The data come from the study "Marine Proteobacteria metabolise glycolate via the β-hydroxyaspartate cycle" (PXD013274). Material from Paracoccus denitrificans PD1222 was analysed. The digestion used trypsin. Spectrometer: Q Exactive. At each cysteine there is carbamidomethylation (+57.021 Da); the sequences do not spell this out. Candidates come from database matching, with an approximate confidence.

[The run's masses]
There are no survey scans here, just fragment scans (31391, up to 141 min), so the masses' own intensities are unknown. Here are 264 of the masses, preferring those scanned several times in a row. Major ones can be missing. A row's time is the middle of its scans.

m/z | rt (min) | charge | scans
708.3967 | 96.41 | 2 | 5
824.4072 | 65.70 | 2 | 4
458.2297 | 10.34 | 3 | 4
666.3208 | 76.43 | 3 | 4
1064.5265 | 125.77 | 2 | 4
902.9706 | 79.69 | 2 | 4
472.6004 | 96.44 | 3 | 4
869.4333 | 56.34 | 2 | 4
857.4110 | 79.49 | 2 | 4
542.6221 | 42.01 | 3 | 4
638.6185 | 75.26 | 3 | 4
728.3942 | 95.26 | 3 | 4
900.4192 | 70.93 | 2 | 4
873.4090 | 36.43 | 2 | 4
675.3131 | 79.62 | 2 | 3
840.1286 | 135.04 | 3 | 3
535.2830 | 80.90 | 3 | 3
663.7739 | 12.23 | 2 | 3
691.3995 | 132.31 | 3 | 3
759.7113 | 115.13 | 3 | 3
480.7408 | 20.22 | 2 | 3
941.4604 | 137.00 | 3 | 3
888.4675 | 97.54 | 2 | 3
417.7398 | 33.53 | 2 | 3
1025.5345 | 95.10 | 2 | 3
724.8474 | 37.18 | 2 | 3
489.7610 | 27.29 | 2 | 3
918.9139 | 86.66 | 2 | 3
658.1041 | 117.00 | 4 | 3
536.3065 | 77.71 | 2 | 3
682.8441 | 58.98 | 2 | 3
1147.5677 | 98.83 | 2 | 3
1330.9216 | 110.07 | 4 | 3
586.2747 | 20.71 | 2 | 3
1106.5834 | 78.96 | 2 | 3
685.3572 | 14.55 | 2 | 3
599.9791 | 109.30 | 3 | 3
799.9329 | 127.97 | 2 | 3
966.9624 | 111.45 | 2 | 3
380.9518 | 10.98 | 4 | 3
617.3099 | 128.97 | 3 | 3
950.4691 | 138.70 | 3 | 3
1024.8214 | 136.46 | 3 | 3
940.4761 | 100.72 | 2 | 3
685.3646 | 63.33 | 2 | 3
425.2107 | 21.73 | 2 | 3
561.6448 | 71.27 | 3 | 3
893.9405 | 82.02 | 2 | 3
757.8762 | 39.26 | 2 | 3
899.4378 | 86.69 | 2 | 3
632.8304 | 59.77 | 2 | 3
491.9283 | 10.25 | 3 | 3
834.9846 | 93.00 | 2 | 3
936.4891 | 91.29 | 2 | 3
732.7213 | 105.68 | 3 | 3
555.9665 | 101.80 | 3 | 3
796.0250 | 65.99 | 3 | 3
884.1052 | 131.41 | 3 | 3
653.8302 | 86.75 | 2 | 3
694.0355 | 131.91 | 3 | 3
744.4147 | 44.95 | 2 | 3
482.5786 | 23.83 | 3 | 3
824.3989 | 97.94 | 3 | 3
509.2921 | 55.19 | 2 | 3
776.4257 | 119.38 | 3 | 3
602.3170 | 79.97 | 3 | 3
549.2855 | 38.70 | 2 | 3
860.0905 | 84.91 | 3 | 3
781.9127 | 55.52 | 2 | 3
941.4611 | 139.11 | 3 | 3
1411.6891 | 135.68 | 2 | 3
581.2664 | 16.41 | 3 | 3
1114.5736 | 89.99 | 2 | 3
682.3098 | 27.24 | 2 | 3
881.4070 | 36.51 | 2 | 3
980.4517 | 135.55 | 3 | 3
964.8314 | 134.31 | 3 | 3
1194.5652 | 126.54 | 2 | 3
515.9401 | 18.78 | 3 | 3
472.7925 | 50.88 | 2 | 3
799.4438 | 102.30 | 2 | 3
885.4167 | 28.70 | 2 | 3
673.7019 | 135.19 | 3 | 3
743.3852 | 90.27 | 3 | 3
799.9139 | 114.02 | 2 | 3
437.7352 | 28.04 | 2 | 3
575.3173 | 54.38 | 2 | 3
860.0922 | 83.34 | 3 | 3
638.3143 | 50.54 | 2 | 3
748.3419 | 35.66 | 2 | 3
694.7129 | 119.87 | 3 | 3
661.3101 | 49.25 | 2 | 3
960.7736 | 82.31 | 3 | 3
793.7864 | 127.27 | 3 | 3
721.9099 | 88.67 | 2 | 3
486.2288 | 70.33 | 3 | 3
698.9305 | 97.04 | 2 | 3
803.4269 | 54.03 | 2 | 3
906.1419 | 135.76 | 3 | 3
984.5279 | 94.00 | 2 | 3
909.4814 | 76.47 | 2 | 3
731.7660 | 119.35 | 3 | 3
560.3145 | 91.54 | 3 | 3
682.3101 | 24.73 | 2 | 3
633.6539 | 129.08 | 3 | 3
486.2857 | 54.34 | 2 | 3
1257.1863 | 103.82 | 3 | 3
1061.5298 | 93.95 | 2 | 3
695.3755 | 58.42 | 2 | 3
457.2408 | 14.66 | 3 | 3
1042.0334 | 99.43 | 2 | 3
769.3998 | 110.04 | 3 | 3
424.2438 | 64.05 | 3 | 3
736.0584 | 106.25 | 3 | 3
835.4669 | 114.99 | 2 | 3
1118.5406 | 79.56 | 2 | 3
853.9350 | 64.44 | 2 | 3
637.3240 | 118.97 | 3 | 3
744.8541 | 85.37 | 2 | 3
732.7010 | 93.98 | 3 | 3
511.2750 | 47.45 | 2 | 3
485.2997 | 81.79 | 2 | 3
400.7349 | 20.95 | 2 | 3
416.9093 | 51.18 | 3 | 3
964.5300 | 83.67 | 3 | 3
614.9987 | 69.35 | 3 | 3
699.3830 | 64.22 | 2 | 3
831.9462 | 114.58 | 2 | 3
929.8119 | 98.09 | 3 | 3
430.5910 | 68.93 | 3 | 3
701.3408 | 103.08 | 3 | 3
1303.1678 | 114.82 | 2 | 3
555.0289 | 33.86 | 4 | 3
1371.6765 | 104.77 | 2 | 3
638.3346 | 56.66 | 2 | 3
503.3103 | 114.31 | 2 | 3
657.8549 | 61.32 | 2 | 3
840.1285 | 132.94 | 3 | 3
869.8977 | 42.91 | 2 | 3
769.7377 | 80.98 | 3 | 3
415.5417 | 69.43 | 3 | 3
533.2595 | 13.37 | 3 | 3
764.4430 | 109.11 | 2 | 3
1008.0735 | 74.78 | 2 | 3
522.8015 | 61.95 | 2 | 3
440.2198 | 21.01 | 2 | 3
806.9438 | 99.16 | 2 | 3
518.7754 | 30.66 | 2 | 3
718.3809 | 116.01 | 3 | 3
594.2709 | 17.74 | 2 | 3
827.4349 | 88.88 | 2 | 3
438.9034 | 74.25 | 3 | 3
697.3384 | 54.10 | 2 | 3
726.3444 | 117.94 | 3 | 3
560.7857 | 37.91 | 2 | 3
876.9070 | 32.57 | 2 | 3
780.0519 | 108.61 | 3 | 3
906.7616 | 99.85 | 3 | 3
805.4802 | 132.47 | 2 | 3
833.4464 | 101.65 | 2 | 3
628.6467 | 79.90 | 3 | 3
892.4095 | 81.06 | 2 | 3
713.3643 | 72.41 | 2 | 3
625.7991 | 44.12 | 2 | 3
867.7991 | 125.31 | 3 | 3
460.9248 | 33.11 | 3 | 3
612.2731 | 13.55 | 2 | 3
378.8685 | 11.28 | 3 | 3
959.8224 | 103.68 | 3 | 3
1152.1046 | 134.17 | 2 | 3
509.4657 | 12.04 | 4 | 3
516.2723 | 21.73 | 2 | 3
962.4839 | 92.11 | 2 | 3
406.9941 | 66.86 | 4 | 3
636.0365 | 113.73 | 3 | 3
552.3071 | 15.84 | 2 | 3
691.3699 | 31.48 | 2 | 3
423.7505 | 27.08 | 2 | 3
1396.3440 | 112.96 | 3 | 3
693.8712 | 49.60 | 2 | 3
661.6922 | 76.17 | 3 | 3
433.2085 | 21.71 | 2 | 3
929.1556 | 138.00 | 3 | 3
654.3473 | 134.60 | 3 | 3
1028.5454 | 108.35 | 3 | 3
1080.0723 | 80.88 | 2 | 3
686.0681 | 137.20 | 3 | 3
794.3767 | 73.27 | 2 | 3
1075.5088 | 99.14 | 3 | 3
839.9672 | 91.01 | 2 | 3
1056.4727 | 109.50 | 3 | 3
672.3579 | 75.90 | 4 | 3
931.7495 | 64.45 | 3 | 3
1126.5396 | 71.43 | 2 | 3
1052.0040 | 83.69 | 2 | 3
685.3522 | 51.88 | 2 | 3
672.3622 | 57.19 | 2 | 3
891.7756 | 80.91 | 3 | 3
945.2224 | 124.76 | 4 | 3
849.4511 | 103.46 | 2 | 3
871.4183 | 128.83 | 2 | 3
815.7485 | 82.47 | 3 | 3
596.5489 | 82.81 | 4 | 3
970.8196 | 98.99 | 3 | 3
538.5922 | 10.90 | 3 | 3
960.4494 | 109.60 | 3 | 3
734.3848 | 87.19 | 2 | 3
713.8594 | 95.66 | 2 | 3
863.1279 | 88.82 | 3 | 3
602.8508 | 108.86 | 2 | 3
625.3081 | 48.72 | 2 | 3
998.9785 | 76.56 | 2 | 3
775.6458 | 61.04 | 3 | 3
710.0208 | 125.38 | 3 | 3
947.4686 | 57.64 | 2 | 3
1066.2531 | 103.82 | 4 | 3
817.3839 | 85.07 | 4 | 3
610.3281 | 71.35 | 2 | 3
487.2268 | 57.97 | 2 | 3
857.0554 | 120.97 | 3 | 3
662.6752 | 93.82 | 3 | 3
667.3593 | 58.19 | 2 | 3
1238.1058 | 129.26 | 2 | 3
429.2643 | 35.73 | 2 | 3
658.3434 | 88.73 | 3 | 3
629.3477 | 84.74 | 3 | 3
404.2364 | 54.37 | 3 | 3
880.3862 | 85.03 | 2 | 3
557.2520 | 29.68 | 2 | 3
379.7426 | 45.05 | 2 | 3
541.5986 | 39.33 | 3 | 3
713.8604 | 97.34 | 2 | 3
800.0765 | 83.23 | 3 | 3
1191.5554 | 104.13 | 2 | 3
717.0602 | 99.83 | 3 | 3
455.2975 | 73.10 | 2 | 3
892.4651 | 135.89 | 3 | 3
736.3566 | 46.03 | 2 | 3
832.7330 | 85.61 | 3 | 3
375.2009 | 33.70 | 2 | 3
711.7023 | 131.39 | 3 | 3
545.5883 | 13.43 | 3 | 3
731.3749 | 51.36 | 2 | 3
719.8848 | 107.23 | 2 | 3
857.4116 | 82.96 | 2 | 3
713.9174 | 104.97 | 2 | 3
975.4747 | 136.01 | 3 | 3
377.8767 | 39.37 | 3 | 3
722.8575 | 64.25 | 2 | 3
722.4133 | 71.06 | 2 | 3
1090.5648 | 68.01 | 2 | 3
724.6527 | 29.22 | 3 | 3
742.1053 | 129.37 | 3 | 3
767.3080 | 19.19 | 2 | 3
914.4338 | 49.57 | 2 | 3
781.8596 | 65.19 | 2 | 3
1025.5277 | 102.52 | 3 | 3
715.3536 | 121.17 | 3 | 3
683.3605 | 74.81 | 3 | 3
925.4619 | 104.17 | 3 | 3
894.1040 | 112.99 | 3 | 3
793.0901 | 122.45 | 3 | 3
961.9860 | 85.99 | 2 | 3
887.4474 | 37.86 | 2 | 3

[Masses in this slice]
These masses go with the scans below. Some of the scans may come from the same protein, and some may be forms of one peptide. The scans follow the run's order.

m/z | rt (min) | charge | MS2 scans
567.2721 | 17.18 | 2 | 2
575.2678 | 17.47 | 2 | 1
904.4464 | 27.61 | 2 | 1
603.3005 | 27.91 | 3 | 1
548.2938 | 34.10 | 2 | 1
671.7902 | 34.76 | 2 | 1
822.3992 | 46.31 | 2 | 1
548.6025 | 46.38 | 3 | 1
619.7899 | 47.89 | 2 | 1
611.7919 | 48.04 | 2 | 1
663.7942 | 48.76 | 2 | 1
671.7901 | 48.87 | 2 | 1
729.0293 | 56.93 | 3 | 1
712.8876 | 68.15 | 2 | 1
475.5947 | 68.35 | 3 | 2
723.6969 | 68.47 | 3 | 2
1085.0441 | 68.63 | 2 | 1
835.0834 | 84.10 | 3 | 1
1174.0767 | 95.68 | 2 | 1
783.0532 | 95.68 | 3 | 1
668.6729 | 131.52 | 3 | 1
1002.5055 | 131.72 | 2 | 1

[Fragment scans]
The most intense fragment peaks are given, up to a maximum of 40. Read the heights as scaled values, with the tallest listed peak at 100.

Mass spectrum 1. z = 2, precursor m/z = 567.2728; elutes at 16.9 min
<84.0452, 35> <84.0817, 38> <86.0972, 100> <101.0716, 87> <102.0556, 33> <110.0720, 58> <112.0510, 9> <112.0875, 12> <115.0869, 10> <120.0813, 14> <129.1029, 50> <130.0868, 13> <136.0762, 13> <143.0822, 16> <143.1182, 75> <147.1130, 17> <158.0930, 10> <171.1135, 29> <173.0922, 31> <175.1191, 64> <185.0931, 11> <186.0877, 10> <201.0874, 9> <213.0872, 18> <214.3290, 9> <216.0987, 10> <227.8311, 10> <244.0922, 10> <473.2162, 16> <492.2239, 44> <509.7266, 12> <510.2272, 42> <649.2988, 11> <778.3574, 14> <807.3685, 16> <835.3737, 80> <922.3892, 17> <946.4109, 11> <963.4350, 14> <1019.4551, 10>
Explained peaks:
immonium E-H2O 84.0452
immonium L/I 86.0972
immonium Q 101.0716
immonium E 102.0556
immonium R-NH3 112.0875
a2 143.1182
y1-NH3 158.0930
b2 171.1135
y1 175.1191
internal QG 186.0877
internal GSA 216.0987
y9-H2O²⁺ 473.2162
y4 492.2239
y7 778.3574
y8 835.3737
y9-NH3 946.4109
y9 963.4350
Peptide call: GLQGSAQGMER [0.99]
Protein: Uridylate kinase (pyrH, A1B965)

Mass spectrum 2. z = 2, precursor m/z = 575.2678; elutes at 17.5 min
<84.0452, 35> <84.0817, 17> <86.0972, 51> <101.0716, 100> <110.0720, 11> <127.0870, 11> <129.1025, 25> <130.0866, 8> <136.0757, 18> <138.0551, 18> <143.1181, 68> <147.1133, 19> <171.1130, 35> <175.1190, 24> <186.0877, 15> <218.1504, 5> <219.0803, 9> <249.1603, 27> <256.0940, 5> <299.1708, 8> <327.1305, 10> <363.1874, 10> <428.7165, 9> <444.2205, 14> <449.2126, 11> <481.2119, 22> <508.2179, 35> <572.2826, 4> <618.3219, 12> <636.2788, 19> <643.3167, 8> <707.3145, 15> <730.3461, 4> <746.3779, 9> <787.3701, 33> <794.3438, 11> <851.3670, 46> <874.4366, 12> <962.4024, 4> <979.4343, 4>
Relative to scan 1, the neutral mass is about 15.99 Da heavier. Recurring here: that scan's b2 and y1. Moved by the same mass: scan 1's y4 to 508.2179, y7 to 794.3438, y8 to 851.3670, y9 to 979.4343.
Explained peaks:
immonium E-H2O 84.0452
immonium L/I 86.0972
immonium Q 101.0716
a2 143.1181
b2 171.1130
y1 175.1190
internal QG 186.0877
b3 299.1708
y4-CH4SO 444.2205
y9-H2O²⁺ 481.2119
y4 508.2179
y5-CH4SO 572.2826
y5 636.2788
y6-CH4SO 643.3167
y6 707.3145
y7-CH4SO 730.3461
y8-CH4SO 787.3701
y7 794.3438
y8 851.3670
y9-NH3 962.4024
y9 979.4343
Peptide call: GLQGSAQGM(ox)ER [0.99]
Protein: Uridylate kinase (pyrH, A1B965)

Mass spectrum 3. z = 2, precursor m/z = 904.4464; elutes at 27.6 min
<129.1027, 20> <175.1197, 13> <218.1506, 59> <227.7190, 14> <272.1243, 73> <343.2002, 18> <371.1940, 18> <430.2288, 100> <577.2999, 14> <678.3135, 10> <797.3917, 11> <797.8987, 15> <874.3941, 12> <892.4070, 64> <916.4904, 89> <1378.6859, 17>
Explained peaks:
y1-H2O 129.1027
y2 218.1506
b3 272.1243
a4 343.2002
b4 371.1940
y4 430.2288
y5 577.2999
b8-H2O 874.3941
b8 892.4070
y8 916.4904
Peptide call: VDGVYDKDPNKFPDAK [0.90]
Protein: Uridylate kinase (pyrH, A1B965)

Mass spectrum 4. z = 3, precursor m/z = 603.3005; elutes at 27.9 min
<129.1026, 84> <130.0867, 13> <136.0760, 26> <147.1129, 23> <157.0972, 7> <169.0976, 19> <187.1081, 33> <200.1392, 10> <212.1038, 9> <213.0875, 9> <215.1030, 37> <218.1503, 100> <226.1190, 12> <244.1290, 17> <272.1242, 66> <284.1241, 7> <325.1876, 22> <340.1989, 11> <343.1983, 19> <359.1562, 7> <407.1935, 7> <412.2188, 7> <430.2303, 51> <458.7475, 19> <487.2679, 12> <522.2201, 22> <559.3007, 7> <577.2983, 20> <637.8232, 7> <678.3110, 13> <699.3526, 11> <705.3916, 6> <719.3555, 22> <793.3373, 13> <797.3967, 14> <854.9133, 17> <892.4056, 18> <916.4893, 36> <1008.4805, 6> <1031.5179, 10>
Same neutral mass as scan 3, in a different charge state and at about the same time. Shared peaks include scan 3's b3, b8, y2, y4, y5 and y8.
Explained peaks:
y1-H2O 129.1026
y1-NH3 130.0867
immonium Y 136.0760
y1 147.1129
internal GV 157.0972
a2 187.1081
y2-H2O 200.1392
internal PN 212.1038
internal DP 213.0875
b2 215.1030
y2 218.1503
a3 244.1290
b3 272.1242
internal PDA 284.1241
internal PNK 340.1989
internal DKD 359.1562
internal YDK 407.1935
y4-H2O 412.2188
y4 430.2303
y8²⁺ 458.7475
internal PNKF 487.2679
internal YDKD 522.2201
y5 577.2983
y11²⁺ 637.8232
y6 705.3916
y12²⁺ 719.3555
y14²⁺ 797.3967
y15²⁺ 854.9133
b8 892.4056
y8 916.4893
y9 1031.5179
Peptide call: VDGVYDKDPNKFPDAK [0.99]
Protein: Uridylate kinase (pyrH, A1B965)

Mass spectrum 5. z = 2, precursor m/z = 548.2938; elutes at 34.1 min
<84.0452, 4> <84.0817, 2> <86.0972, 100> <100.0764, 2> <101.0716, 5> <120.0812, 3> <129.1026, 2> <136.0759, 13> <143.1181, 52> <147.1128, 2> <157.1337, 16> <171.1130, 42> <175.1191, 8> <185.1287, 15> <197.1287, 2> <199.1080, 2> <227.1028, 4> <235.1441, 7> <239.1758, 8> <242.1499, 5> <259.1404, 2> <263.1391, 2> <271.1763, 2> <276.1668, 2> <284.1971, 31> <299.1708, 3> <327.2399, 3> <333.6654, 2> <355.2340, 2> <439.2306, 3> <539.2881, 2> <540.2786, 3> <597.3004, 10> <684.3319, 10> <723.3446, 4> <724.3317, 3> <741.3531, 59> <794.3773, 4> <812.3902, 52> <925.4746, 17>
Explained peaks:
immonium L/I 86.0972
immonium Y 136.0759
a2 143.1181
internal LA-CO 157.1337
b2 171.1130
y1 175.1191
internal LA 185.1287
internal LAG 242.1499
y2-NH3 259.1404
y2 276.1668
b3 284.1971
a4 327.2399
y6-H2O²⁺ 333.6654
b4 355.2340
y3 439.2306
p-H2O²⁺ 539.2881
y4 540.2786
y5 597.3004
y6 684.3319
y7-H2O 723.3446
y7-NH3 724.3317
y7 741.3531
y8-H2O 794.3773
y8 812.3902
y9 925.4746
Peptide call: GILAGSGTYTR [0.99]
Protein: Uridylate kinase (pyrH, A1B965)

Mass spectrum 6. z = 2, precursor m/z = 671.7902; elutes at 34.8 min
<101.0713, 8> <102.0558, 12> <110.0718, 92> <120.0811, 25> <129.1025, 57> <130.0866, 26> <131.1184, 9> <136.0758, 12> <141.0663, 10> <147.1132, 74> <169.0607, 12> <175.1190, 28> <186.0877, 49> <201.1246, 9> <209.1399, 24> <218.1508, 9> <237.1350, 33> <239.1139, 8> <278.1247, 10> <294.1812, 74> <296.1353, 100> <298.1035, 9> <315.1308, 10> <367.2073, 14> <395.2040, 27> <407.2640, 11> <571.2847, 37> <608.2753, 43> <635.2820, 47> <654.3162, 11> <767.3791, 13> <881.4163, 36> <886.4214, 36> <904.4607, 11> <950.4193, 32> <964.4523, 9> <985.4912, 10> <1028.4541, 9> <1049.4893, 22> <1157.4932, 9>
Explained peaks:
immonium E 102.0558
immonium F 120.0811
y1-H2O 129.1025
y1-NH3 130.0866
y1 147.1132
b2-NH3 169.0607
b2 186.0877
y2 294.1812
b3-NH3 298.1035
b3 315.1308
y3 407.2640
y6 767.3791
y7 881.4163
y8-CH4SO 964.4523
y8 1028.4541
y9 1157.4932
Peptide call: ANEM(ox)NCEAIFK [0.99]
Protein: Uridylate kinase (pyrH, A1B965)

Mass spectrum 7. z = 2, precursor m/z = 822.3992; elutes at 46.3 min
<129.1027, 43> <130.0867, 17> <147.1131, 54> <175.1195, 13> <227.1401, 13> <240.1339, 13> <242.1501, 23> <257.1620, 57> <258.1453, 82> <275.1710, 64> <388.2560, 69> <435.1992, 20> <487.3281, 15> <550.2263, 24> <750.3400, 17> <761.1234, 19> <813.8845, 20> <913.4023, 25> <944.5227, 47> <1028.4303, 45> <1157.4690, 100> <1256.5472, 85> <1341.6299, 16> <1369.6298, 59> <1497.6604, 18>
Explained peaks:
y1-H2O 129.1027
y1-NH3 130.0867
y1 147.1131
internal LQ 242.1501
y2-H2O 257.1620
y2-NH3 258.1453
y2 275.1710
y3 388.2560
b3 435.1992
y4 487.3281
b4 550.2263
b6 750.3400
p-NH3²⁺ 813.8845
b7 913.4023
b8 1028.4303
b9 1157.4690
b10 1256.5472
a11 1341.6299
b11 1369.6298
Peptide call: RYDDVTYDEVLQK [0.99]
Protein: Uridylate kinase (pyrH, A1B965)

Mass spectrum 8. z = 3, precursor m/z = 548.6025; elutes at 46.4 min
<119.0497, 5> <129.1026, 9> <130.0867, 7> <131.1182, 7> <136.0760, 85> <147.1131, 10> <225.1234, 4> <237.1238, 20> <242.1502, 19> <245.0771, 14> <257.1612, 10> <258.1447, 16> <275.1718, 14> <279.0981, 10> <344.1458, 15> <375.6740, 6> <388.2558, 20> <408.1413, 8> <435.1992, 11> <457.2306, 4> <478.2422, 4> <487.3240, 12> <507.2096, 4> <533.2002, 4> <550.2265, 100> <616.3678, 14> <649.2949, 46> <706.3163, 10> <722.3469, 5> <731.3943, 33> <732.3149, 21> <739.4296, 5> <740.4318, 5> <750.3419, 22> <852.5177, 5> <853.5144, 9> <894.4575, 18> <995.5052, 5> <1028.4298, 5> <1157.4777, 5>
Same neutral mass as scan 7, at another charge and at about the same time. Shared peaks include scan 7's b4, b6, b8, b9, y1, y2, y3 and y4.
Explained peaks:
y1-H2O 129.1026
y1-NH3 130.0867
immonium Y 136.0760
y1 147.1131
internal LQ 242.1502
internal DE 245.0771
y2-H2O 257.1612
y2-NH3 258.1447
y2 275.1718
internal YD 279.0981
internal DEV 344.1458
b6²⁺ 375.6740
y3 388.2558
internal YDE 408.1413
b3 435.1992
internal DEVL 457.2306
y4 487.3240
internal YDEV 507.2096
b4-NH3 533.2002
b4 550.2265
y5 616.3678
b5 649.2949
a6 722.3469
y6 731.3943
b6 750.3419
y7 894.4575
y8 995.5052
b8 1028.4298
b9 1157.4777
Peptide call: RYDDVTYDEVLQK [0.99]
Protein: Uridylate kinase (pyrH, A1B965)

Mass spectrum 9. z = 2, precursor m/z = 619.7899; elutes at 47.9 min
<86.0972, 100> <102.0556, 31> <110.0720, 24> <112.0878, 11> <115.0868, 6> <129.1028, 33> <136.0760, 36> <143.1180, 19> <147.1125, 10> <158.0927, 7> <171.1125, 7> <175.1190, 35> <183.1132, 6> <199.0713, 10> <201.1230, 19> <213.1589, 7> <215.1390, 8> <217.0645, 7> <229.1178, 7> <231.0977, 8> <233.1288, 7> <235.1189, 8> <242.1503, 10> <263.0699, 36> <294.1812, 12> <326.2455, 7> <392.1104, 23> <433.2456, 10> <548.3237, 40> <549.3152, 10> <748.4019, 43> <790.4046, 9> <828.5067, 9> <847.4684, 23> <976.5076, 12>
Explained peaks:
immonium L/I 86.0972
immonium E 102.0556
immonium R-NH3 112.0878
immonium Y 136.0760
internal VA-CO 143.1180
y1-NH3 158.0927
internal VA 171.1125
y1 175.1190
b2-CH4SO 199.0713
internal EV-CO 201.1230
internal EV 229.1178
b2 263.0699
b3 392.1104
y4 548.3237
y6 748.4019
y7 847.4684
y8 976.5076
Peptide call: M(ox)DEVAEPYIR [0.99]
Protein: Uridylate kinase (pyrH, A1B965)

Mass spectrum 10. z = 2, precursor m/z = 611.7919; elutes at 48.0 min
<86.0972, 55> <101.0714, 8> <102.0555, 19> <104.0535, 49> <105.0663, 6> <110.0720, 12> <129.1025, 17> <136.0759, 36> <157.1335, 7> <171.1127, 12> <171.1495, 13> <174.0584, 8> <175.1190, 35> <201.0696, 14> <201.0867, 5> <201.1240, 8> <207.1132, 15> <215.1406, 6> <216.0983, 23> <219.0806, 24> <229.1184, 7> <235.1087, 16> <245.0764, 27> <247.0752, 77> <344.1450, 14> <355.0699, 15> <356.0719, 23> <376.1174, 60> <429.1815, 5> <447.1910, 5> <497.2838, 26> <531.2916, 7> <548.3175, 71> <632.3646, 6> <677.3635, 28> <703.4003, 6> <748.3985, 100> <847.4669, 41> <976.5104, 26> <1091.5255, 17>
Relative to scan 9, the neutral mass is about 16.00 Da lighter. The peaks in common include scan 9's y1, y4, y6, y7 and y8. Moved by the same mass: scan 9's b2 to 247.0752, b3 to 376.1174.
Explained peaks:
immonium L/I 86.0972
immonium E 102.0555
immonium M 104.0535
immonium Y 136.0759
internal VA 171.1127
y1 175.1190
internal AE 201.0867
internal EV-CO 201.1240
a2 219.0806
internal EV 229.1184
internal DE 245.0764
b2 247.0752
internal DEV 344.1450
b3 376.1174
y4-NH3 531.2916
y4 548.3175
y5 677.3635
y6 748.3985
y7 847.4669
y8 976.5104
Peptide call: MDEVAEPYIR [0.99]
Protein: Uridylate kinase (pyrH, A1B965)

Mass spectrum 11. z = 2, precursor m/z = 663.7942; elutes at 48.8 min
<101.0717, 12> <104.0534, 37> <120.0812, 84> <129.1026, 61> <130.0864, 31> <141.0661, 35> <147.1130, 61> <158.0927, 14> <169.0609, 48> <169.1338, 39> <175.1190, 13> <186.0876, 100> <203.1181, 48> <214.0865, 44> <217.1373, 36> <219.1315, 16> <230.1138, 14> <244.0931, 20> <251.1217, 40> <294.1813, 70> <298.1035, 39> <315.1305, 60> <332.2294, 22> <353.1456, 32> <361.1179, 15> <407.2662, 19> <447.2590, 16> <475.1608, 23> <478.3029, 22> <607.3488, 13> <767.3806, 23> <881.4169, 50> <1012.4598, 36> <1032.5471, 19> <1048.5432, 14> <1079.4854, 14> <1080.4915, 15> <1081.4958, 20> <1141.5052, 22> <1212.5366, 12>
Relative to scan 6, the neutral mass is about 15.99 Da lighter. Shared peaks include that scan's b2, b3, y1, y2, y3, y6 and y7. Shifted by that mass: scan 6's y8 to 1012.4598, y9 to 1141.5052.
Explained peaks:
immonium M 104.0534
immonium F 120.0812
y1-H2O 129.1026
y1-NH3 130.0864
y1 147.1130
a2 158.0927
b2-NH3 169.0609
b2 186.0876
internal NE 244.0931
y2 294.1813
b3-NH3 298.1035
b3 315.1305
internal CEA 361.1179
y3 407.2662
internal NCEA 475.1608
y4 478.3029
y5 607.3488
y6 767.3806
y7 881.4169
y8 1012.4598
y9 1141.5052
Peptide call: ANEMNCEAIFK [0.99]
Protein: Uridylate kinase (pyrH, A1B965)

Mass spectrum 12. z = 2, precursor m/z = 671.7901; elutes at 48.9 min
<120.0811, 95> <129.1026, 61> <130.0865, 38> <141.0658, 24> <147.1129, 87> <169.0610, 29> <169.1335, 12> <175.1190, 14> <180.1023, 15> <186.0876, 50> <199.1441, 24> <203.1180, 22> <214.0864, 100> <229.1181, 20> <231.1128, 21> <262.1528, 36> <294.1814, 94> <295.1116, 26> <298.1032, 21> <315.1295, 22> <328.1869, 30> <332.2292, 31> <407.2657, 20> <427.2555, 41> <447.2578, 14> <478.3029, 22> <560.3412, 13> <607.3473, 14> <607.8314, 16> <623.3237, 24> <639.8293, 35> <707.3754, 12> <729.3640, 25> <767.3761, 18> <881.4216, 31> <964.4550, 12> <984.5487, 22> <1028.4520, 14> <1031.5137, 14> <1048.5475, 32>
Same precursor as scan 6, but 14 min later. The peaks in common include scan 6's b2, b3, y1, y2, y3, y6, y7 and y8.
Explained peaks:
immonium F 120.0811
y1-H2O 129.1026
y1-NH3 130.0865
y1 147.1129
b2-NH3 169.0610
b2 186.0876
y2 294.1814
b3-NH3 298.1032
b3 315.1295
y3 407.2657
y4 478.3029
y5 607.3473
y6 767.3761
y7 881.4216
y8-CH4SO 964.4550
y8 1028.4520
Peptide call: ANEM(ox)NCEAIFK [0.99]
Protein: Uridylate kinase (pyrH, A1B965)
Further peaks fit a co-eluting peptide: FM(ox)NNLM(ox)IDGKK/2 at m/z 671.83, with b2 295.1116, y3 332.2292, y4 447.2578, y5 560.3412, y6 707.3754, y9 1048.5475

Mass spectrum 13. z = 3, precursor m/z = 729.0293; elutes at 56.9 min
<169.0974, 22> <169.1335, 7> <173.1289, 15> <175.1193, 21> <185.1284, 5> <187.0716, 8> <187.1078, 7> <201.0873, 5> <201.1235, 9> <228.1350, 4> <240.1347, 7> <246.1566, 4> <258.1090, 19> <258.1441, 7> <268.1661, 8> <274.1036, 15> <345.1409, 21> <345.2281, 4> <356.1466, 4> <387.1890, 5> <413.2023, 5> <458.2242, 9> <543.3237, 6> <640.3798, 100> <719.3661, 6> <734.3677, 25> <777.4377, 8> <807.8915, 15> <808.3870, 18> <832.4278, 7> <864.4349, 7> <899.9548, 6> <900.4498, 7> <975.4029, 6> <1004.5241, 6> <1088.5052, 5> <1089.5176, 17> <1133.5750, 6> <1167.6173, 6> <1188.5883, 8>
Explained peaks:
a2 173.1289
y1 175.1193
internal AL 185.1284
internal GE 187.0716
internal EA 201.0873
b2 201.1235
b3-H2O 240.1347
y2 246.1566
internal GEA 258.1090
b3 258.1441
internal SGE 274.1036
internal SGEA 345.1409
y3 345.2281
b4 387.1890
b5 458.2242
y5 543.3237
y6 640.3798
y14²⁺ 734.3677
y7 777.4377
y15²⁺ 807.8915
y15²⁺ isotope 808.3870
y16-CH4SO²⁺ 832.4278
y16²⁺ 864.4349
y17²⁺ 899.9548
y17²⁺ isotope 900.4498
y11 1167.6173
Peptide call: ISGEALM(ox)GDQGYGLHPPTVAR [0.99]
Protein: Uridylate kinase (pyrH, A1B965)

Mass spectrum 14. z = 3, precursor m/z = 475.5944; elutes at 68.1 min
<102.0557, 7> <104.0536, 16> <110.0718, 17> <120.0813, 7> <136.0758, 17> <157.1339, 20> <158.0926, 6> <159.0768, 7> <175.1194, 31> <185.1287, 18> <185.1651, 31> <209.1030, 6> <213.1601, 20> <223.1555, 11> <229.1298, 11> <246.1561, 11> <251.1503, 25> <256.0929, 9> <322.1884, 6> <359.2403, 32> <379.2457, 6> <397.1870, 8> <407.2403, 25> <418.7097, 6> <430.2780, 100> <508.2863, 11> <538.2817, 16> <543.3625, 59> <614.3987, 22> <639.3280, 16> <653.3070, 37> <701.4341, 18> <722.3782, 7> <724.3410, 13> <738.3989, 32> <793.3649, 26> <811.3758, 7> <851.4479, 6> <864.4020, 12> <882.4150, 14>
Explained peaks:
immonium M 104.0536
immonium H 110.0718
internal AI-CO 157.1339
y1-NH3 158.0926
internal AS 159.0768
y1 175.1194
internal AI 185.1287
a2 223.1555
y2-NH3 229.1298
y2 246.1561
b2 251.1503
y3 359.2403
a4 379.2457
b8-H2O²⁺ 397.1870
b4 407.2403
y4 430.2780
b5 538.2817
y5 543.3625
y6 614.3987
b6 653.3070
y7 701.4341
b7 724.3410
b8-H2O 793.3649
b8 811.3758
b9-H2O 864.4020
b9 882.4150
Peptide call: HLGVMDASAIALAR [0.99]
Protein: Uridylate kinase (pyrH, A1B965)

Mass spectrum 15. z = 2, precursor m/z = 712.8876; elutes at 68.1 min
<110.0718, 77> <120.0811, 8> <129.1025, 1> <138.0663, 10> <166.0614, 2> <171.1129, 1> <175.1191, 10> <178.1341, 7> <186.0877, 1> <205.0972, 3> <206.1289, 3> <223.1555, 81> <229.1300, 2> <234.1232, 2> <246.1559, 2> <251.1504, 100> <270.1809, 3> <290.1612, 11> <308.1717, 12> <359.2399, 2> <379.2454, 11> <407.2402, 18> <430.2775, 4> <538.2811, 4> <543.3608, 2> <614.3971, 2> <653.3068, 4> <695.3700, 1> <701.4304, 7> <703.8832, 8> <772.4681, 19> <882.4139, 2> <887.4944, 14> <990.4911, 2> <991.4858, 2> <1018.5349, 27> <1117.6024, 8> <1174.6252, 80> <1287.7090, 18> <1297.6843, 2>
Same neutral mass as scan 14, at another charge and at about the same time. The peaks in common include that scan's b9, y1, y2, y3, y4, y5, y6 and y7.
Explained peaks:
immonium H 110.0718
internal LG 171.1129
y1 175.1191
a2 223.1555
y2-NH3 229.1300
y2 246.1559
b2 251.1504
internal LGV 270.1809
b3-H2O 290.1612
b3 308.1717
y3 359.2399
a4 379.2454
b4 407.2402
y4 430.2775
b5 538.2811
y5 543.3608
y6 614.3971
b6 653.3068
y7 701.4304
p-H2O²⁺ 703.8832
y8 772.4681
b9 882.4139
y9 887.4944
y10 1018.5349
y11 1117.6024
y12 1174.6252
y13 1287.7090
Peptide call: HLGVMDASAIALAR [0.99]
Protein: Uridylate kinase (pyrH, A1B965)

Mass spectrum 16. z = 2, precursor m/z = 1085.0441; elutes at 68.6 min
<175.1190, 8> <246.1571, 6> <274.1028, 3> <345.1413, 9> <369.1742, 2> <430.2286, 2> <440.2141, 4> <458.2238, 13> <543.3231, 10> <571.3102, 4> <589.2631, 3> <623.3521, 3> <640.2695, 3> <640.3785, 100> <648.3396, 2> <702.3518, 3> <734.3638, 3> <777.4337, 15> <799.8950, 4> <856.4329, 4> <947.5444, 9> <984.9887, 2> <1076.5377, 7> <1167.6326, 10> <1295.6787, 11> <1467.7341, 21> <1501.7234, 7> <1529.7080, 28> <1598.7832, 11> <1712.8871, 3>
Against scan 13, the neutral mass is about 15.99 Da lighter. Recurring here: that scan's b5, y1, y2, y5, y6, y7, y11 and y14²⁺. Moved by the same mass, divided by the ion's charge: that scan's y15²⁺ to 799.8950, y16²⁺ to 856.4329.
Explained peaks:
y1 175.1190
y2 246.1571
internal SGE 274.1028
internal SGEA 345.1413
b4-H2O 369.1742
a5 430.2286
b5-H2O 440.2141
b5 458.2238
y5 543.3231
b6 571.3102
y6-NH3 623.3521
y6 640.3785
y12²⁺ 648.3396
b7 702.3518
y14²⁺ 734.3638
y7 777.4337
y15²⁺ 799.8950
y16²⁺ 856.4329
y9 947.5444
y19²⁺ 984.9887
p-NH3²⁺ 1076.5377
y11 1167.6326
y12 1295.6787
y14 1467.7341
b15 1529.7080
y15 1598.7832
Peptide call: ISGEALMGDQGYGLHPPTVAR [0.99]
Protein: Uridylate kinase (pyrH, A1B965)

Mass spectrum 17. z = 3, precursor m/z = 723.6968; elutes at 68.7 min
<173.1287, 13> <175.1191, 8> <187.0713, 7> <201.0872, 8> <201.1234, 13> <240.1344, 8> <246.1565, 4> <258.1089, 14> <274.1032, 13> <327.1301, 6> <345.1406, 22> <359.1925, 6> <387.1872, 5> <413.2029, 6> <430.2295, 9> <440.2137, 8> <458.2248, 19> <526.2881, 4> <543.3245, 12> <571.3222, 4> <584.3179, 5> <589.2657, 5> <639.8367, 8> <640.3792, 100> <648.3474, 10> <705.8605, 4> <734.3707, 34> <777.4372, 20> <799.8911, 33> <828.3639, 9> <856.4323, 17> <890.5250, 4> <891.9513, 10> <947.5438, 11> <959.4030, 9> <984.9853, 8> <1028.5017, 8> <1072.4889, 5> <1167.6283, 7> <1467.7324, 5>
The same neutral mass as scan 16, at another charge and at about the same time. The peaks in common include that scan's y9, y11, y12²⁺, y14, y14²⁺, y15²⁺, y16²⁺ and y19²⁺.
Explained peaks:
a2 173.1287
y1 175.1191
internal GE 187.0713
internal EA 201.0872
b2 201.1234
b3-H2O 240.1344
y2 246.1565
internal GEA 258.1089
internal SGE 274.1032
internal SGEA 345.1406
a4 359.1925
b4 387.1872
a5 430.2295
b5-H2O 440.2137
b5 458.2248
y5 543.3245
y11²⁺ 584.3179
y12-NH3²⁺ 639.8367
y6 640.3792
y12²⁺ 648.3474
y13²⁺ 705.8605
y14²⁺ 734.3707
y7 777.4372
y15²⁺ 799.8911
y16²⁺ 856.4323
y8 890.5250
y17²⁺ 891.9513
y9 947.5438
y19²⁺ 984.9853
y20²⁺ 1028.5017
y11 1167.6283
y14 1467.7324
Peptide call: ISGEALMGDQGYGLHPPTVAR [0.99]
Protein: Uridylate kinase (pyrH, A1B965)

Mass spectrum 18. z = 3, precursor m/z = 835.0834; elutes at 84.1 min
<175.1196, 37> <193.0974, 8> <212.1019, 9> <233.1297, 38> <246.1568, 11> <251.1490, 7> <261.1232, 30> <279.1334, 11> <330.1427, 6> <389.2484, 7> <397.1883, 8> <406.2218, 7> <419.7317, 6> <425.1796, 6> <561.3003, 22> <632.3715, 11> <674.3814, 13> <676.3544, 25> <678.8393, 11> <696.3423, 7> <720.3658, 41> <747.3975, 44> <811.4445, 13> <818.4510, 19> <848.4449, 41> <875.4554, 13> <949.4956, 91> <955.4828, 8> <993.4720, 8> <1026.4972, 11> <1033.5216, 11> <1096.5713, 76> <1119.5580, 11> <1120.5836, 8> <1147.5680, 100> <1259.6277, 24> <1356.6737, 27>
Explained peaks:
y1 175.1196
internal NP 212.1019
internal PY-CO 233.1297
internal PY 261.1232
internal GTGN 330.1427
y3 389.2484
y6 632.3715
b5 676.3544
y12²⁺ 678.8393
b6 747.3975
y8 848.4449
b8 875.4554
y9 949.4956
b10 1033.5216
y10 1096.5713
b11 1147.5680
y11 1259.6277
y12 1356.6737
Peptide call: RVCIFAAGTGNPYFTTDTAATLR [0.99]
Protein: Uridylate kinase (pyrH, A1B965)

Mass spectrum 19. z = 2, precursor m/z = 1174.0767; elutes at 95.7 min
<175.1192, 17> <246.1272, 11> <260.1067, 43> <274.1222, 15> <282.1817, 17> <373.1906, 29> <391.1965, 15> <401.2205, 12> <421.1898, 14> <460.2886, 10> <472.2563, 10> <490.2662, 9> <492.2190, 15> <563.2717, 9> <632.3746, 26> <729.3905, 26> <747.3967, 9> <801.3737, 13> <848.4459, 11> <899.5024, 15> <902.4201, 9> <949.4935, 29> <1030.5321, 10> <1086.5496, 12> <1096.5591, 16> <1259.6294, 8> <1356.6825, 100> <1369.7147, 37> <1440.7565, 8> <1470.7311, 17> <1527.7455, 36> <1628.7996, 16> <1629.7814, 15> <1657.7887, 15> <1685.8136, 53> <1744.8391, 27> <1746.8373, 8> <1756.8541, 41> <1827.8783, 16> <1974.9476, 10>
Compared with scan 18, the neutral mass is about 156.09 Da lighter. The peaks in common include scan 18's y1, y6, y8, y9, y10, y11 and y12.
Explained peaks:
y1 175.1192
internal CI-CO 246.1272
b2 260.1067
internal CI 274.1222
b3 373.1906
internal CIF 421.1898
y4 460.2886
y6 632.3746
y7-H2O 729.3905
y7 747.3967
y8 848.4459
y9 949.4935
y10 1096.5591
y11 1259.6294
y12 1356.6825
y13 1470.7311
y14 1527.7455
y15 1628.7996
y16 1685.8136
y17 1756.8541
y18 1827.8783
y19 1974.9476
Peptide call: VCIFAAGTGNPYFTTDTAATLR [0.99]
Protein: Uridylate kinase (pyrH, A1B965)

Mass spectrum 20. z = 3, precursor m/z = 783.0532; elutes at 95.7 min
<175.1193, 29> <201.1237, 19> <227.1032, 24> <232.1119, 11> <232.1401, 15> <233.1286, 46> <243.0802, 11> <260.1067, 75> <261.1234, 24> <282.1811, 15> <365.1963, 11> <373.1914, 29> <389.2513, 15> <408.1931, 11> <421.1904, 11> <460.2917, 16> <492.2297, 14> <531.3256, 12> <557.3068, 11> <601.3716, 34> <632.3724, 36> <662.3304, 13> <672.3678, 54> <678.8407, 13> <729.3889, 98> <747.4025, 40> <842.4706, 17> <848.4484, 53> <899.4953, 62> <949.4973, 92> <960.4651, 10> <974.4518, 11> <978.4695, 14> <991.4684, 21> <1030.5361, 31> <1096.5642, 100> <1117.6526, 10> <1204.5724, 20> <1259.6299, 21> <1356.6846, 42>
The same neutral mass as scan 19, at another charge and at about the same time. The peaks in common include that scan's y4, y6, y7, y8, y9, y10, y11 and y12.
Explained peaks:
y1 175.1193
a2 232.1119
internal PY-CO 233.1286
b2 260.1067
internal PY 261.1234
y7-H2O²⁺ 365.1963
b3 373.1914
y3 389.2513
internal PYF 408.1931
internal CIF 421.1904
y4 460.2917
internal CIFA 492.2297
y5 531.3256
y6 632.3724
b6 662.3304
y12²⁺ 678.8407
y7-H2O 729.3889
y7 747.4025
y8 848.4484
y9 949.4973
b10 991.4684
y10 1096.5642
y11 1259.6299
y12 1356.6846
Peptide call: VCIFAAGTGNPYFTTDTAATLR [0.99]
Protein: Uridylate kinase (pyrH, A1B965)

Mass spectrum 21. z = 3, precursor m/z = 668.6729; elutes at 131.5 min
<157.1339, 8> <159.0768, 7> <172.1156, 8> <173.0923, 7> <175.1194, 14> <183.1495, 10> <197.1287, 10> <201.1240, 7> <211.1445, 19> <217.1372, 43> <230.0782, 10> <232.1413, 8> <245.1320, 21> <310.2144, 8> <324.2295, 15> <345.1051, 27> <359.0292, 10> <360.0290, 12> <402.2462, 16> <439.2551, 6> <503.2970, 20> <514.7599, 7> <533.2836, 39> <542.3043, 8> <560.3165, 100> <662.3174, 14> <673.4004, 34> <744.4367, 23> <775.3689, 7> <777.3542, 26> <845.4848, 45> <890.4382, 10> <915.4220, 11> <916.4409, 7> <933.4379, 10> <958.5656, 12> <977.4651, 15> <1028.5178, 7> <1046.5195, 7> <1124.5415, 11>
Explained peaks:
y1 175.1194
b2 230.0782
internal LPI 324.2295
b3 345.1051
internal DLPI 439.2551
y5 533.2836
y7 777.3542
y8 890.4382
y9 977.4651
y10 1124.5415
Peptide call: DNDLPIIVFSLDEPGGFR [0.99]
Protein: Uridylate kinase (pyrH, A1B965)
Further peaks fit a co-eluting peptide: MLSSDQIGTLITALGTGIGR/3 at m/z 668.70, with y2 232.1413, b2 245.1320, y4 402.2462, y5 503.2970, y6 560.3165, y7 673.4004, y8 744.4367, b7 775.3689, y9 845.4848, b9 933.4379, y10 958.5656, b10 1046.5195

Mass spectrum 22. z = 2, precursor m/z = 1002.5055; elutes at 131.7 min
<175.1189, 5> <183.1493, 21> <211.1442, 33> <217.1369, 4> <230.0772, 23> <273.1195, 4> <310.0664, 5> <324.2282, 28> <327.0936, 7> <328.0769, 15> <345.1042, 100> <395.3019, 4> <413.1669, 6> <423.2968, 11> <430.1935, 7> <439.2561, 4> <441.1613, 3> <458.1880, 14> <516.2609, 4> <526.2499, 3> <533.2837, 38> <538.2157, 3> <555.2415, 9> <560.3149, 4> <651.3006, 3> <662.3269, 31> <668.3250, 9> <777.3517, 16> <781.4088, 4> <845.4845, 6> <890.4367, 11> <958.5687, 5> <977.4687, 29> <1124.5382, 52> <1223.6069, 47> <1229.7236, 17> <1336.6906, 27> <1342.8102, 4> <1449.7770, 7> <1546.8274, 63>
The same neutral mass as scan 21, at another charge and at about the same time. Recurring here: scan 21's b2, b3, y1, y5, y7, y8, y9 and y10.
Explained peaks:
y1 175.1189
internal LP-CO 183.1493
internal LP 211.1442
b2 230.0772
internal LPI 324.2282
b3-H2O 327.0936
b3-NH3 328.0769
b3 345.1042
internal PIIV 423.2968
a4 430.1935
internal DLPI 439.2561
b4-NH3 441.1613
b4 458.1880
y5-NH3 516.2609
y5 533.2837
b5-NH3 538.2157
b5 555.2415
b6-NH3 651.3006
y6 662.3269
b6 668.3250
y7 777.3517
b7 781.4088
y8 890.4367
y9 977.4687
y10 1124.5382
y11 1223.6069
y12 1336.6906
y13 1449.7770
y14 1546.8274
Peptide call: DNDLPIIVFSLDEPGGFR [0.99]
Protein: Uridylate kinase (pyrH, A1B965)

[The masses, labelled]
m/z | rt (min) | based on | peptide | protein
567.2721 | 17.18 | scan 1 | GLQGSAQGMER | pyrH
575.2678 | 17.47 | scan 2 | GLQGSAQGM(ox)ER | pyrH
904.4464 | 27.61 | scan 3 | VDGVYDKDPNKFPDAK | pyrH
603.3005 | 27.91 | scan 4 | VDGVYDKDPNKFPDAK | pyrH
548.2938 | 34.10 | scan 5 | GILAGSGTYTR | pyrH
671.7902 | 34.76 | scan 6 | ANEM(ox)NCEAIFK | pyrH
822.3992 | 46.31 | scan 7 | RYDDVTYDEVLQK | pyrH
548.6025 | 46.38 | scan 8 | RYDDVTYDEVLQK | pyrH
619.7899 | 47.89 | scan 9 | M(ox)DEVAEPYIR | pyrH
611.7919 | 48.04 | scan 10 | MDEVAEPYIR | pyrH
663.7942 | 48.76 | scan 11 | ANEMNCEAIFK | pyrH
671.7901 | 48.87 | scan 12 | ANEM(ox)NCEAIFK | pyrH
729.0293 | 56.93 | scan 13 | ISGEALM(ox)GDQGYGLHPPTVAR | pyrH
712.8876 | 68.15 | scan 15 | HLGVMDASAIALAR | pyrH
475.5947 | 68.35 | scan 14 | HLGVMDASAIALAR | pyrH
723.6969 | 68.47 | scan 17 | ISGEALMGDQGYGLHPPTVAR | pyrH
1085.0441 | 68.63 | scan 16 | ISGEALMGDQGYGLHPPTVAR | pyrH
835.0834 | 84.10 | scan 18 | RVCIFAAGTGNPYFTTDTAATLR | pyrH
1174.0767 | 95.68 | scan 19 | VCIFAAGTGNPYFTTDTAATLR | pyrH
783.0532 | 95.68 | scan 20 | VCIFAAGTGNPYFTTDTAATLR | pyrH
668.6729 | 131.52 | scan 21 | DNDLPIIVFSLDEPGGFR | pyrH
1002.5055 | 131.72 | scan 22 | DNDLPIIVFSLDEPGGFR | pyrH

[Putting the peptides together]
- Scans 1, 2, 3, 4, 5, 6, 7, 8, 9, 10, 11, 12, 13, 14, 15, 16, 17, 18, 19, 20, 21 and 22: 11 peptides of Uridylate kinase (pyrH, A1B965). These scans cover residues 19-39, 66-76, 113-122, 133-166 and 170-241 of its 244 residues.